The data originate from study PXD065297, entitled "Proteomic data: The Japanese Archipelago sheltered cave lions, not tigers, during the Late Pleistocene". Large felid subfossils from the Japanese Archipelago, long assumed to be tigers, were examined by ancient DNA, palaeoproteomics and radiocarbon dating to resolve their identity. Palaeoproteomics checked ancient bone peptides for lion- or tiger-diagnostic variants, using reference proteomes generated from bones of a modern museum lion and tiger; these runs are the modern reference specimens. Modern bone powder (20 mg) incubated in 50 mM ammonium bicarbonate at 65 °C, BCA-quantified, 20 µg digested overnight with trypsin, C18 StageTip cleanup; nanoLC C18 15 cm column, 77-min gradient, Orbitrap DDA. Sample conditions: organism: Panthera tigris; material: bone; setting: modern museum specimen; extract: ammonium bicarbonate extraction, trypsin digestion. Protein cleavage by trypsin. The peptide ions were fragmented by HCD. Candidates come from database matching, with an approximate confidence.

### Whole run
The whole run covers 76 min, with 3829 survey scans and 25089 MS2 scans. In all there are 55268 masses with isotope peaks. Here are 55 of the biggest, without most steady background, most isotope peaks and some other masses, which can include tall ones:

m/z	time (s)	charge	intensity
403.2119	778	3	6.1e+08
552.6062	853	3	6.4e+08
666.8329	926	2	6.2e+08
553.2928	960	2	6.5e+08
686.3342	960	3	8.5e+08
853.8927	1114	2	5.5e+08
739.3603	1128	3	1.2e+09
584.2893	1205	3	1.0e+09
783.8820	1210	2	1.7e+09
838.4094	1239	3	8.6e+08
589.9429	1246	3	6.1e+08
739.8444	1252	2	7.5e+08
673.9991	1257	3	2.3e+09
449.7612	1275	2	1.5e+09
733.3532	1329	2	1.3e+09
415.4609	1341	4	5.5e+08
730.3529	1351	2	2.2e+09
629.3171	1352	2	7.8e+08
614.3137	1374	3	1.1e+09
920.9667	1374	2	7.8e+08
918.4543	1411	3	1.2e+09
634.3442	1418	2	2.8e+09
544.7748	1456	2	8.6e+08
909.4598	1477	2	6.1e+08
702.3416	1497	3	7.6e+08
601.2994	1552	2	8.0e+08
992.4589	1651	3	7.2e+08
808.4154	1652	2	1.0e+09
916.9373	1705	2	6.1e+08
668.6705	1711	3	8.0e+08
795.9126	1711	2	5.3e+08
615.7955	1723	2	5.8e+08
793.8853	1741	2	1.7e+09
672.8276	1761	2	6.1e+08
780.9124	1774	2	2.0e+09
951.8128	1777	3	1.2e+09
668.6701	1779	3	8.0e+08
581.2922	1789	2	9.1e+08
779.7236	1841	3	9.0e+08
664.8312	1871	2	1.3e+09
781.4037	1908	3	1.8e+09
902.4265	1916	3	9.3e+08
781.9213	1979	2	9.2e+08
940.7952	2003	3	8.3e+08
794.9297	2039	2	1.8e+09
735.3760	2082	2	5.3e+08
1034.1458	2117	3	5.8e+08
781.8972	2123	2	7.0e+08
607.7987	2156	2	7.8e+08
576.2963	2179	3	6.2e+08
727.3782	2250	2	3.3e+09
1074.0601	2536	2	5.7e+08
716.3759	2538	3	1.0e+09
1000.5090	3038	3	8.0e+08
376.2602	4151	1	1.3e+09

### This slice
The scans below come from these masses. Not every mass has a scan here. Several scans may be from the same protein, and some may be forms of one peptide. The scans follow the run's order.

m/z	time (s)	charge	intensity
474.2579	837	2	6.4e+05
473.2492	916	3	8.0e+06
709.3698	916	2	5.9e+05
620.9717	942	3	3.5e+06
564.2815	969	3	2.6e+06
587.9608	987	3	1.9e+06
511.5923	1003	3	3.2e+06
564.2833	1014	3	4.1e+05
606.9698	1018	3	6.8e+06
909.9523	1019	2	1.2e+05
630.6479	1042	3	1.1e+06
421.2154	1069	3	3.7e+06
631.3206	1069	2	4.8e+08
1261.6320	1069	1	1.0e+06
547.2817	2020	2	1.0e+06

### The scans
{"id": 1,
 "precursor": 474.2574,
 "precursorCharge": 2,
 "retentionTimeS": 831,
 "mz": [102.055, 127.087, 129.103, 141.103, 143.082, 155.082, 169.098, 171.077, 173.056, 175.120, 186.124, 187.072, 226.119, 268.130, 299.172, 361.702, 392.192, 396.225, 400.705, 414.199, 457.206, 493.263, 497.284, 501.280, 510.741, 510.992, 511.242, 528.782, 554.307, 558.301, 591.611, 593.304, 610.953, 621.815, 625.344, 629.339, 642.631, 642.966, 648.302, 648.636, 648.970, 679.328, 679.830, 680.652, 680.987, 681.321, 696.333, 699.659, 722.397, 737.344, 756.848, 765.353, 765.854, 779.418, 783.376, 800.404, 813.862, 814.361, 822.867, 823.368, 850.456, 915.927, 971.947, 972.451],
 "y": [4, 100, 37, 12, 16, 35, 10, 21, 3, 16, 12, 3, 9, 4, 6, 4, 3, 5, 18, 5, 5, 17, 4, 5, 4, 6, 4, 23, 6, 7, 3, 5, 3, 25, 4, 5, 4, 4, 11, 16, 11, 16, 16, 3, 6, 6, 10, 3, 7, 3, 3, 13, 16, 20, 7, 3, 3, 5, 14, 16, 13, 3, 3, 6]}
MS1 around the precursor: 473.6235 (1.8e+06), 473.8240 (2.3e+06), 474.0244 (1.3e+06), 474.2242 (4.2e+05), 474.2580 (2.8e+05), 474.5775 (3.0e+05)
Labelled peaks: {"175.12": "y1", "497.28": "y5", "554.31": "y6", "625.34": "y7", "722.40": "y8", "361.70": "y8²⁺", "779.42": "y9", "850.46": "y10", "169.10": "b2", "226.12": "b3", "141.10": "a2"}
Suggested sequence: PAGPAGPAGPR, probability 0.99
From: Collagen type I alpha 2 chain (COL1A2, A0A8C8XMR9, Panthera leo)

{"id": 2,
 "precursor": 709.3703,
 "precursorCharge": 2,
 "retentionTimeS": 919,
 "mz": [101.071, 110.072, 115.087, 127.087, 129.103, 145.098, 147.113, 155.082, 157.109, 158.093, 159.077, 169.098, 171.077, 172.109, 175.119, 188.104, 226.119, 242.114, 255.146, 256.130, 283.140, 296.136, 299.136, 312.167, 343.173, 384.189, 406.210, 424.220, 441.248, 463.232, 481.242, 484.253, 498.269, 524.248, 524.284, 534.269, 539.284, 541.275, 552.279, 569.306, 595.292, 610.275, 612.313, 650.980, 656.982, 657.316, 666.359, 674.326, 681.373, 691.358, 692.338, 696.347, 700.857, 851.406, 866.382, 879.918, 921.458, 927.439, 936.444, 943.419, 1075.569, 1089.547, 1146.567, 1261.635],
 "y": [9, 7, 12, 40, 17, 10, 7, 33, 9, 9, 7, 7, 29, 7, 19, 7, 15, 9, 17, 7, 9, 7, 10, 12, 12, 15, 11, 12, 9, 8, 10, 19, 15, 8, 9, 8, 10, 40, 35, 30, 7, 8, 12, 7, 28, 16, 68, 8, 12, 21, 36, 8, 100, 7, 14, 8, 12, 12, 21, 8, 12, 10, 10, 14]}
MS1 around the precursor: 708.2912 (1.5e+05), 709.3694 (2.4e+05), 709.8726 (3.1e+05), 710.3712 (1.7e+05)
Labelled peaks: {"175.12": "y1", "1075.57": "y13", "1261.64": "y15", "343.17": "b3", "696.35": "b8", "921.46": "b11", "1089.55": "b13", "1146.57": "b14", "157.11": "y1-H2O", "158.09": "y1-NH3", "255.15": "y2-NH3", "312.17": "y3-NH3", "700.86": "prec-NH3²⁺", "226.12": "int AGP", "283.14": "int GPAG"}
Suggested sequence: RGEAGPAGPAGPAGPR, probability 0.90
From: Collagen type I alpha 2 chain (COL1A2, A0A8C8XMR9, Panthera leo)

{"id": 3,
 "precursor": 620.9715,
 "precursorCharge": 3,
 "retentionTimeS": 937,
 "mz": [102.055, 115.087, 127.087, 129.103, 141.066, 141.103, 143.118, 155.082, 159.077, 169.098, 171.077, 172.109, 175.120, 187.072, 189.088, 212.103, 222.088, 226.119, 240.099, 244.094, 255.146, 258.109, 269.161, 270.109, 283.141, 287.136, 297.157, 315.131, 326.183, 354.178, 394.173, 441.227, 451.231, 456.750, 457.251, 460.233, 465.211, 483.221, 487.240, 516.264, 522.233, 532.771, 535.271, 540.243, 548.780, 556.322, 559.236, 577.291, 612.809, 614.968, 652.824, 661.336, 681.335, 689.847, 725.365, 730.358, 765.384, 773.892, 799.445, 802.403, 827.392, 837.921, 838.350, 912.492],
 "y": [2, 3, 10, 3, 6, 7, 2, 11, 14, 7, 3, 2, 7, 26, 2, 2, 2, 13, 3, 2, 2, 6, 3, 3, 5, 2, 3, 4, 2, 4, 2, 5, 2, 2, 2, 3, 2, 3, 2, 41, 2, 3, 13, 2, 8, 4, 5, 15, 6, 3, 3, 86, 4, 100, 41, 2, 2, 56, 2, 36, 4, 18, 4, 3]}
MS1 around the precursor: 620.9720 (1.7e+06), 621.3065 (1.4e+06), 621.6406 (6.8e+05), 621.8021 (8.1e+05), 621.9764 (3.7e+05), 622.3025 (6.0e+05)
Labelled peaks: {"175.12": "y1", "548.78": "y11²⁺", "577.29": "y12²⁺", "612.81": "y13²⁺", "661.34": "y14²⁺", "689.85": "y15²⁺", "725.37": "y16²⁺", "773.89": "y17²⁺", "802.40": "y18²⁺", "535.27": "y18³⁺", "837.92": "y19²⁺", "187.07": "b2", "258.11": "b3", "315.13": "b4", "483.22": "b6", "540.24": "b7", "287.14": "y2-NH3", "652.82": "y14-NH3²⁺", "681.34": "y15-NH3²⁺", "765.38": "y17-NH3²⁺", "240.10": "b3-H2O", "394.17": "b5-H2O", "465.21": "b6-H2O", "522.23": "b7-H2O", "159.08": "a2", "614.97": "prec-H2O³⁺", "127.09": "int GP-CO", "141.10": "int PA-CO", "155.08": "int GP", "169.10": "int PA", "171.08": "int P[+15.9949]G", "226.12": "int AGP", "283.14": "int GPAG", "297.16": "int AGPA", "451.23": "int PAGPAG", "102.06": "Imm-E"}
Suggested sequence: GEAGPAGPAGPAGPRGSP[+15.9949]GER, probability 0.55; else none of these, probability 0.45
From: Collagen type I alpha 2 chain (COL1A2, A0A8C8XMR9, Panthera leo), if the peptide is right

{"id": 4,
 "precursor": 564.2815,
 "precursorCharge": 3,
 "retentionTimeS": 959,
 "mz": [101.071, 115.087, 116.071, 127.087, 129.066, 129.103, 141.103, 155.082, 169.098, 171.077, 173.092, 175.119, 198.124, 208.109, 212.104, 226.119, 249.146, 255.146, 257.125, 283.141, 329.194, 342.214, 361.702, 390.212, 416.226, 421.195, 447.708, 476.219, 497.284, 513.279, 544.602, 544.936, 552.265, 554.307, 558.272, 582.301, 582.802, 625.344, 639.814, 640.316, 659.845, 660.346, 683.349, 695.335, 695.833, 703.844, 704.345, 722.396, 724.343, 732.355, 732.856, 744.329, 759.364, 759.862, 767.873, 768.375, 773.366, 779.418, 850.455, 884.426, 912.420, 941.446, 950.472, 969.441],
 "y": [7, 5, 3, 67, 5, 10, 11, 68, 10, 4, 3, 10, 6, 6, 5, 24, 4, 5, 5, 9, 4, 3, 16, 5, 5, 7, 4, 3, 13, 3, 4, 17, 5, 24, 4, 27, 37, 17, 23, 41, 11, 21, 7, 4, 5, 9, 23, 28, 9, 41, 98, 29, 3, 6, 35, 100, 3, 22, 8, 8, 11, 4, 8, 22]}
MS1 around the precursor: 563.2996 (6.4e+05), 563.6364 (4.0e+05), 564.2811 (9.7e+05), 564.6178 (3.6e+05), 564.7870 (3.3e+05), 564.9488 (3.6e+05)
Relative to scan 1, this peptide measures about 743.32 Da heavier. Recurring here: scan 1's y1, y5, y6, y7, y8, y8²⁺, y9 and y10. Shifted by that mass: that scan's b2 to 912.42 (b10 here), b3 to 969.44 (b11 here).
Labelled peaks: {"175.12": "y1", "329.19": "y3", "497.28": "y5", "249.15": "y5²⁺", "554.31": "y6", "625.34": "y7", "722.40": "y8", "361.70": "y8²⁺", "779.42": "y9", "390.21": "y9²⁺", "850.46": "y10", "744.33": "b8", "421.20": "b9²⁺", "912.42": "b10", "969.44": "b11", "255.15": "y2-NH3", "447.71": "b10-H2O²⁺", "476.22": "b11-H2O²⁺", "884.43": "a10", "941.45": "a11", "226.12": "int AGP", "283.14": "int GPAG"}
Suggested sequence: TGDRGEAGPAGPAGPAGPR, probability 0.99
From: Collagen type I alpha 2 chain (COL1A2, A0A8C8XMR9, Panthera leo)

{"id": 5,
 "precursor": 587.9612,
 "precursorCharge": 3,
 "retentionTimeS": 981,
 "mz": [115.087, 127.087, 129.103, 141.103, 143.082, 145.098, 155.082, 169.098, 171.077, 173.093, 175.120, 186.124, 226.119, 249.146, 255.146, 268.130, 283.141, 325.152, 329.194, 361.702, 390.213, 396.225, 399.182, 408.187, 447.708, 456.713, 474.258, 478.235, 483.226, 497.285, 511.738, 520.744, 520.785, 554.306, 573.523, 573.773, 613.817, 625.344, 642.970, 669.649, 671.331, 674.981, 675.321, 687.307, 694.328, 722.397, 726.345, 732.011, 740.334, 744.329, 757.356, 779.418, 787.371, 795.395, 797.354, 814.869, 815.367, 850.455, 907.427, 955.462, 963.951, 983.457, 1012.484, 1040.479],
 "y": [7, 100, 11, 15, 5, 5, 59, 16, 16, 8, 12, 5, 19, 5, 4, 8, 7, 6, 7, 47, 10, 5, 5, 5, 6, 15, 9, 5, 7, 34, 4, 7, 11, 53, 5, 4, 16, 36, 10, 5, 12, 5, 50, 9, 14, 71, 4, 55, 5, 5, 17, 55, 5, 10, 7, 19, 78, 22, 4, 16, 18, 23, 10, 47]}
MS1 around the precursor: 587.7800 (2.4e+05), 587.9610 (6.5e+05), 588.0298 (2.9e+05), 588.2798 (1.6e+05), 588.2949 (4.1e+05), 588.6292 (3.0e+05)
Compared with scan 4, this peptide measures about 71.04 Da heavier. The peaks in common include that scan's y5²⁺, y6, y7, y8, y8²⁺, y9, y9²⁺ and y10. Shifted by that mass, divided by the ion's charge: that scan's b8 to 815.37 (b9 here), b9²⁺ to 456.71 (b10²⁺ here), b10 to 983.46 (b11 here), b11 to 1040.48 (b12 here).
Labelled peaks: {"175.12": "y1", "329.19": "y3", "497.29": "y5", "249.15": "y5²⁺", "554.31": "y6", "625.34": "y7", "722.40": "y8", "361.70": "y8²⁺", "779.42": "y9", "390.21": "y9²⁺", "850.46": "y10", "474.26": "y11²⁺", "795.40": "y18²⁺", "173.09": "b2", "687.31": "b7", "815.37": "b9", "408.19": "b9²⁺", "456.71": "b10²⁺", "983.46": "b11", "1040.48": "b12", "520.74": "b12²⁺", "255.15": "y2-NH3", "155.08": "b2-H2O", "740.33": "b8-H2O", "797.35": "b9-H2O", "399.18": "b9-H2O²⁺", "447.71": "b10-H2O²⁺", "511.74": "b12-H2O²⁺", "145.10": "a2", "787.37": "a9", "955.46": "a11", "1012.48": "a12", "141.10": "int PA-CO", "169.10": "int PA", "226.12": "int AGP", "283.14": "int GPAG"}
Suggested sequence: ATGDRGEAGPAGPAGPAGPR, probability 0.99
From: Collagen type I alpha 2 chain (COL1A2, A0A8C8XMR9, Panthera leo)

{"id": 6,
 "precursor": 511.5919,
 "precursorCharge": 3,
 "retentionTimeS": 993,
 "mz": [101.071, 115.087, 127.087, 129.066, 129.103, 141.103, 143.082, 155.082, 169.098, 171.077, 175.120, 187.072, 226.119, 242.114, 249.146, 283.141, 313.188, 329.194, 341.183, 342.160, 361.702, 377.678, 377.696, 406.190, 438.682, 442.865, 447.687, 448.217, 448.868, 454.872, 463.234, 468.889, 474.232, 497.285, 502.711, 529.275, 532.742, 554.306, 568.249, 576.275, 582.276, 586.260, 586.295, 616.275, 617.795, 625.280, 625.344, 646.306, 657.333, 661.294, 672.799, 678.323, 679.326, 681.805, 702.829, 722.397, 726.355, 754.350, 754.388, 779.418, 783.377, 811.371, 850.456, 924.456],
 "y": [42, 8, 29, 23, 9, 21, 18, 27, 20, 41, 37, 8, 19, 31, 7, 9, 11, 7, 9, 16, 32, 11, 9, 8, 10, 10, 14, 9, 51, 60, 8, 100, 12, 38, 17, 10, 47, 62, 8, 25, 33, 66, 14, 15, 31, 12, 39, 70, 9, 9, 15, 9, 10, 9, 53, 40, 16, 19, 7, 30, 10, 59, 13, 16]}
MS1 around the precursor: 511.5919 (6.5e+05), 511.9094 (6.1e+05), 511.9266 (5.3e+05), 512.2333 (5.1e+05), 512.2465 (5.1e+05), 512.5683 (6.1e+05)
Relative to scan 4, this peptide measures about 158.07 Da lighter. The peaks in common include scan 4's y5, y5²⁺, y6, y7, y8, y8²⁺, y9 and y10. Shifted by that mass, divided by the ion's charge: scan 4's b8 to 586.26 (b6 here), b9²⁺ to 342.16 (b7²⁺ here), b10 to 754.35 (b8 here), b11 to 811.37 (b9 here).
Labelled peaks: {"175.12": "y1", "329.19": "y3", "497.29": "y5", "249.15": "y5²⁺", "554.31": "y6", "625.34": "y7", "722.40": "y8", "361.70": "y8²⁺", "779.42": "y9", "850.46": "y10", "586.26": "b6", "342.16": "b7²⁺", "754.35": "b8", "377.68": "b8²⁺", "811.37": "b9", "406.19": "b9²⁺", "568.25": "b6-H2O", "726.36": "a8", "783.38": "a9", "226.12": "int AGP", "283.14": "int GPAG"}
Suggested sequence: DRGEAGPAGPAGPAGPR, probability 0.99
From: Collagen type I alpha 2 chain (COL1A2, A0A8C8XMR9, Panthera leo)

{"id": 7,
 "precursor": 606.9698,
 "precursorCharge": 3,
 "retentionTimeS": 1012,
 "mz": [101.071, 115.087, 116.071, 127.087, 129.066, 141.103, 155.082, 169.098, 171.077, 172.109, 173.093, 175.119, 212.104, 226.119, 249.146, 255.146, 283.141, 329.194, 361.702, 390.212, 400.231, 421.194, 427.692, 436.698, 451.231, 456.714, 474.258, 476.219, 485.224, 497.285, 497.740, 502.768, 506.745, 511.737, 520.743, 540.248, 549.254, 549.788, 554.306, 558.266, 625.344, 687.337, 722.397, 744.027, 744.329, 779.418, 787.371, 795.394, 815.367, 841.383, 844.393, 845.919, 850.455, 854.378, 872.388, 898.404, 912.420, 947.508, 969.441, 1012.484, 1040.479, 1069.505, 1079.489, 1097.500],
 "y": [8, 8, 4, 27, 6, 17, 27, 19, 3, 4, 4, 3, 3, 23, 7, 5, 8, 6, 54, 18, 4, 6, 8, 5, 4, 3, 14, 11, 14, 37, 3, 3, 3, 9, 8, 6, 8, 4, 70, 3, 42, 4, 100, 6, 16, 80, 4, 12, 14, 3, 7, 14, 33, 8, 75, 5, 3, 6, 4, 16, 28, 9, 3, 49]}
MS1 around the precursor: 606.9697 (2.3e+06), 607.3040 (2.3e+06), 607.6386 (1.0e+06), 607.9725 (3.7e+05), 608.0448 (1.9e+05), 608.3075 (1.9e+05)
Against scan 5, this peptide measures about 57.03 Da heavier. Recurring here: that scan's y7, y8, y8²⁺, y9, y9²⁺, y10, y11²⁺ and y18²⁺. Shifted by that mass, divided by the ion's charge: scan 5's b7 to 744.33 (b8 here), b9 to 872.39 (b10 here), b9²⁺ to 436.70 (b10²⁺ here), b10²⁺ to 485.22 (b11²⁺ here), b11 to 1040.48 (b12 here).
Labelled peaks: {"175.12": "y1", "329.19": "y3", "400.23": "y4", "497.29": "y5", "249.15": "y5²⁺", "554.31": "y6", "625.34": "y7", "722.40": "y8", "361.70": "y8²⁺", "779.42": "y9", "390.21": "y9²⁺", "850.46": "y10", "947.51": "y11", "474.26": "y11²⁺", "502.77": "y12²⁺", "795.39": "y18²⁺", "845.92": "y19²⁺", "129.07": "b2", "558.27": "b6", "744.33": "b8", "815.37": "b9", "872.39": "b10", "436.70": "b10²⁺", "969.44": "b11", "485.22": "b11²⁺", "1040.48": "b12", "520.74": "b12²⁺", "1097.50": "b13", "549.25": "b13²⁺", "255.15": "y2-NH3", "212.10": "b3-H2O", "854.38": "b10-H2O", "427.69": "b10-H2O²⁺", "476.22": "b11-H2O²⁺", "511.74": "b12-H2O²⁺", "1079.49": "b13-H2O", "101.07": "a2", "787.37": "a9", "844.39": "a10", "1012.48": "a12", "1069.51": "a13", "127.09": "int GP-CO", "141.10": "int PA-CO", "155.08": "int GP", "169.10": "int PA", "173.09": "int AT", "226.12": "int AGP", "283.14": "int GPAG", "451.23": "int PAGPAG"}
Suggested sequence: GATGDRGEAGPAGPAGPAGPR, probability 0.99
From: Collagen type I alpha 2 chain (COL1A2, A0A8C8XMR9, Panthera leo)

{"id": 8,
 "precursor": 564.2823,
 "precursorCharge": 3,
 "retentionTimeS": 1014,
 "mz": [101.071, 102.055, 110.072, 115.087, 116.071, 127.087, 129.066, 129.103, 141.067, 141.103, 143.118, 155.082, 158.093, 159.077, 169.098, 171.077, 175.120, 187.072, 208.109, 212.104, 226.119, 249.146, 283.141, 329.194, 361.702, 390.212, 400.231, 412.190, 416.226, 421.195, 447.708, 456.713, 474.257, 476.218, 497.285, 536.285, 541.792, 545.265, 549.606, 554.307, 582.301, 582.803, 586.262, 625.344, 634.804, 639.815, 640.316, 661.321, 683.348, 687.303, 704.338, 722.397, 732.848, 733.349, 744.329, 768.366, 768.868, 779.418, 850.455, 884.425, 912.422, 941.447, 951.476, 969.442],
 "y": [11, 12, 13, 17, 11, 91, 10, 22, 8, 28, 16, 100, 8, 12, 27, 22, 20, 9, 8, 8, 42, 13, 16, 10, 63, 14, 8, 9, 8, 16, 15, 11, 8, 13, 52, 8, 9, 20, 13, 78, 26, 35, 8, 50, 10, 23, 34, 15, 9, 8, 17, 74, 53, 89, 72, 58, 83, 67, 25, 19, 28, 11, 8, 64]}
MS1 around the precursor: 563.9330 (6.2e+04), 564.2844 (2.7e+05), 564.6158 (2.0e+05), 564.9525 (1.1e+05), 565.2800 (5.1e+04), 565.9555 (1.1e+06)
The same precursor as scan 4. The peaks in common include that scan's y5²⁺, y6, y7, y8, y8²⁺, y9, y9²⁺ and y10.
Labelled peaks: {"175.12": "y1", "329.19": "y3", "400.23": "y4", "497.29": "y5", "249.15": "y5²⁺", "554.31": "y6", "625.34": "y7", "722.40": "y8", "361.70": "y8²⁺", "779.42": "y9", "390.21": "y9²⁺", "850.46": "y10", "474.26": "y11²⁺", "159.08": "b2", "687.30": "b7", "744.33": "b8", "421.20": "b9²⁺", "912.42": "b10", "456.71": "b10²⁺", "969.44": "b11", "158.09": "y1-NH3", "141.07": "b2-H2O", "447.71": "b10-H2O²⁺", "476.22": "b11-H2O²⁺", "884.43": "a10", "941.45": "a11", "101.07": "int AG-CO", "127.09": "int GP-CO", "129.07": "int AG", "141.10": "int PA-CO", "155.08": "int GP", "169.10": "int PA", "187.07": "int GE", "226.12": "int AGP", "283.14": "int GPAG", "102.06": "Imm-E"}
Suggested sequence: TGDRGEAGPAGPAGPAGPR, probability 0.99
From: Collagen type I alpha 2 chain (COL1A2, A0A8C8XMR9, Panthera leo)

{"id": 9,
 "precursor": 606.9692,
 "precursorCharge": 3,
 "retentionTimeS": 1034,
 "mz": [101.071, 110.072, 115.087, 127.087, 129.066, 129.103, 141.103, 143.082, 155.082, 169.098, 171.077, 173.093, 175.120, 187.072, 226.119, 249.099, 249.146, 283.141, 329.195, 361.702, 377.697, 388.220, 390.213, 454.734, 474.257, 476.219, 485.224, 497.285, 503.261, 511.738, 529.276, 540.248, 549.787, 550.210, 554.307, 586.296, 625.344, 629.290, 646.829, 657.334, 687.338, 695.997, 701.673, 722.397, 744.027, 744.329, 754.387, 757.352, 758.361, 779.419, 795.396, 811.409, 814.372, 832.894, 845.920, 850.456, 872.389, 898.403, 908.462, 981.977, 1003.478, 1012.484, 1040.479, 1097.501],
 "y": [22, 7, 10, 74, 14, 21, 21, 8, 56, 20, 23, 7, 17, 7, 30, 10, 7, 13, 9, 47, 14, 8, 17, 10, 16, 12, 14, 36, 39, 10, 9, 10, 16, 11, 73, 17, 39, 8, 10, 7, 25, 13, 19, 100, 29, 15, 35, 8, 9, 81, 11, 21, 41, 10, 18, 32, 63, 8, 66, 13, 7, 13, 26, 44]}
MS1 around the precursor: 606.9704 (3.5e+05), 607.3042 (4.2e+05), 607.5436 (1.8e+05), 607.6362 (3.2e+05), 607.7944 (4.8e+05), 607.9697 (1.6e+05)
The same precursor as scan 7 and at about the same time. The peaks in common include scan 7's y8, y8²⁺, y9, y9²⁺, y10, y11²⁺, y18²⁺ and y19²⁺.
Labelled peaks: {"175.12": "y1", "329.20": "y3", "497.29": "y5", "249.15": "y5²⁺", "554.31": "y6", "625.34": "y7", "722.40": "y8", "361.70": "y8²⁺", "779.42": "y9", "390.21": "y9²⁺", "850.46": "y10", "474.26": "y11²⁺", "795.40": "y18²⁺", "845.92": "y19²⁺", "129.07": "b2", "744.33": "b8", "872.39": "b10", "485.22": "b11²⁺", "1040.48": "b12", "1097.50": "b13", "476.22": "b11-H2O²⁺", "511.74": "b12-H2O²⁺", "814.37": "b20-NH3²⁺", "101.07": "a2", "1012.48": "a12", "127.09": "int GP-CO", "141.10": "int PA-CO", "155.08": "int GP", "169.10": "int PA", "173.09": "int AT", "187.07": "int GE", "226.12": "int AGP", "283.14": "int GPAG"}
Suggested sequence: GATGDRGEAGPAGPAGPAGPR, probability 0.99
From: Collagen type I alpha 2 chain (COL1A2, A0A8C8XMR9, Panthera leo)

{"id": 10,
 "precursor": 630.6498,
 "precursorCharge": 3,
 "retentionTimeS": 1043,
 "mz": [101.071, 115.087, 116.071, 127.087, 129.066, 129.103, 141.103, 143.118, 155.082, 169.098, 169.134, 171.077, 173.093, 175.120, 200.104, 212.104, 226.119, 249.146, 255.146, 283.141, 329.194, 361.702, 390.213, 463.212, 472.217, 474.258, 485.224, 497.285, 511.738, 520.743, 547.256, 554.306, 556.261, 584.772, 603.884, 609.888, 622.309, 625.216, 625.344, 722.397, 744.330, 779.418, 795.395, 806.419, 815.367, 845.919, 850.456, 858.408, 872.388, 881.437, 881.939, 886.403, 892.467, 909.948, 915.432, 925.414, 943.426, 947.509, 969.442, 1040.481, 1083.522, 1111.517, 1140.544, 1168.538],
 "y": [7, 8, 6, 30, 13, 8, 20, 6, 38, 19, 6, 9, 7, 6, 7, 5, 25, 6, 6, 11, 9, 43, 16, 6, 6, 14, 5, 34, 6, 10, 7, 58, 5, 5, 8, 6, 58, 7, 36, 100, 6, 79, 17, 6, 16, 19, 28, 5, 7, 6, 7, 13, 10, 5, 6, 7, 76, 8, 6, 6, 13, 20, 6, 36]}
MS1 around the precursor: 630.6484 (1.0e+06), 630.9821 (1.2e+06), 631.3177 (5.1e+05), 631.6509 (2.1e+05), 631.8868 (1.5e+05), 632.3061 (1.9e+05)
Compared with scan 7, the neutral mass is about 71.04 Da heavier. The peaks in common include scan 7's y8²⁺, y9, y9²⁺, y10, y11, y11²⁺, y18²⁺ and y19²⁺. Shifted by that mass, divided by the ion's charge: scan 7's b2 to 200.10 (b3 here), b8 to 815.37 (b9 here), b9 to 886.40 (b10 here), b10 to 943.43 (b11 here), b10²⁺ to 472.22 (b11²⁺ here).
Labelled peaks: {"175.12": "y1", "329.19": "y3", "497.29": "y5", "249.15": "y5²⁺", "554.31": "y6", "625.34": "y7", "722.40": "y8", "361.70": "y8²⁺", "779.42": "y9", "390.21": "y9²⁺", "850.46": "y10", "947.51": "y11", "474.26": "y11²⁺", "795.40": "y18²⁺", "845.92": "y19²⁺", "881.44": "y20²⁺", "909.95": "y21²⁺", "129.07": "b2", "200.10": "b3", "815.37": "b9", "886.40": "b10", "943.43": "b11", "472.22": "b11²⁺", "1040.48": "b12", "520.74": "b12²⁺", "1111.52": "b13", "556.26": "b13²⁺", "1168.54": "b14", "584.77": "b14²⁺", "858.41": "b21²⁺", "255.15": "y2-NH3", "622.31": "y15-H2O²⁺", "283.14": "b4-H2O", "925.41": "b11-H2O", "463.21": "b11-H2O²⁺", "511.74": "b12-H2O²⁺", "547.26": "b13-H2O²⁺", "101.07": "a2", "915.43": "a11", "1083.52": "a13", "1140.54": "a14", "127.09": "int GP-CO", "141.10": "int PA-CO", "155.08": "int GP", "169.10": "int PA", "173.09": "int AT", "226.12": "int AGP", "881.94": "y20²⁺ 13C"}
Suggested sequence: AGATGDRGEAGPAGPAGPAGPR, probability 0.99
From: Collagen type I alpha 2 chain (COL1A2, A0A8C8XMR9, Panthera leo)

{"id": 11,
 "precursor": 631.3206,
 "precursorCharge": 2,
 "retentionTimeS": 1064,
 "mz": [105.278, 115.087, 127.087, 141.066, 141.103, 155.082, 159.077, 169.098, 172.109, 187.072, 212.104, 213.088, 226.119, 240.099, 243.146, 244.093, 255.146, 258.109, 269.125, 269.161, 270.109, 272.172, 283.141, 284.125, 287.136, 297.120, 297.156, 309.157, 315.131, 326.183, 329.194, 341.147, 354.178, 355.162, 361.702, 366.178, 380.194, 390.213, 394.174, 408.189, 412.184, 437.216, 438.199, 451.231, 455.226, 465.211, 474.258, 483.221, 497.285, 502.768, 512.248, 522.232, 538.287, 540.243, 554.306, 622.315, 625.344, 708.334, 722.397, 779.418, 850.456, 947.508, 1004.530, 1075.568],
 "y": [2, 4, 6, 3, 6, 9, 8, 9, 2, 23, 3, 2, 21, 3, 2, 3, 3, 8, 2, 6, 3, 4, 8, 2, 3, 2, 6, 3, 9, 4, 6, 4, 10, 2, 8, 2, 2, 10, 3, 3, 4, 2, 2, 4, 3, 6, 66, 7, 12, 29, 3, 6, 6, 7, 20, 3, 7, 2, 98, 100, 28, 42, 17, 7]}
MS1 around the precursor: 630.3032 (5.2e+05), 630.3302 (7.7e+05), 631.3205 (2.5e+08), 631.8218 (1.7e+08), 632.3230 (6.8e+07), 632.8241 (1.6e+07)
Compared with scan 2, this peptide measures about 156.10 Da lighter. The peaks in common include that scan's y13. Shifted by that mass: that scan's b3 to 187.07 (b2 here), b8 to 540.24 (b7 here).
Labelled peaks: {"272.17": "y2", "329.19": "y3", "497.29": "y5", "554.31": "y6", "625.34": "y7", "722.40": "y8", "361.70": "y8²⁺", "779.42": "y9", "390.21": "y9²⁺", "850.46": "y10", "947.51": "y11", "474.26": "y11²⁺", "1004.53": "y12", "502.77": "y12²⁺", "1075.57": "y13", "538.29": "y13²⁺", "187.07": "b2", "258.11": "b3", "315.13": "b4", "412.18": "b5", "483.22": "b6", "540.24": "b7", "708.33": "b9", "255.15": "y2-NH3", "240.10": "b3-H2O", "297.12": "b4-H2O", "394.17": "b5-H2O", "465.21": "b6-H2O", "522.23": "b7-H2O", "159.08": "a2", "287.14": "a4", "455.23": "a6", "512.25": "a7", "622.32": "prec-H2O²⁺", "127.09": "int GP-CO", "141.10": "int PA-CO", "155.08": "int GP", "169.10": "int PA", "226.12": "int AGP", "283.14": "int GPAG", "297.16": "int AGPA", "355.16": "int EAGP", "451.23": "int PAGPAG"}
Suggested sequence: GEAGPAGPAGPAGPR, probability 0.99
From: Collagen type I alpha 2 chain (COL1A2, A0A8C8XMR9, Panthera leo)

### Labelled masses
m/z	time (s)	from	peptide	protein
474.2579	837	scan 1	PAGPAGPAGPR	COL1A2
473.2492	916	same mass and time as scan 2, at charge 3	RGEAGPAGPAGPAGPR	COL1A2
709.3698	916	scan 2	RGEAGPAGPAGPAGPR	COL1A2
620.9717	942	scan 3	GEAGPAGPAGPAGPRGSP[+15.9949]GER (uncertain)	COL1A2, if the peptide is right
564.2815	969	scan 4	TGDRGEAGPAGPAGPAGPR	COL1A2
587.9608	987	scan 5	ATGDRGEAGPAGPAGPAGPR	COL1A2
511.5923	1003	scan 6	DRGEAGPAGPAGPAGPR	COL1A2
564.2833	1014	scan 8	TGDRGEAGPAGPAGPAGPR	COL1A2
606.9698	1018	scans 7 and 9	GATGDRGEAGPAGPAGPAGPR	COL1A2
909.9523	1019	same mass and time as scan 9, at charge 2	GATGDRGEAGPAGPAGPAGPR	COL1A2
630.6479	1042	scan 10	AGATGDRGEAGPAGPAGPAGPR	COL1A2
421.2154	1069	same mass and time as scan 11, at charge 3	GEAGPAGPAGPAGPR	COL1A2
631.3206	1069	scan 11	GEAGPAGPAGPAGPR	COL1A2
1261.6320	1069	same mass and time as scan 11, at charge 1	GEAGPAGPAGPAGPR	COL1A2
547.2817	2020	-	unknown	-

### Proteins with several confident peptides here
- Scans 1, 2, 4, 5, 6, 7, 8, 9, 10 and 11: 8 peptides of Collagen type I alpha 2 chain (COL1A2, A0A8C8XMR9, Panthera leo). These scans cover residues 688-709 of its 1367 residues. Scan 3 may belong here too.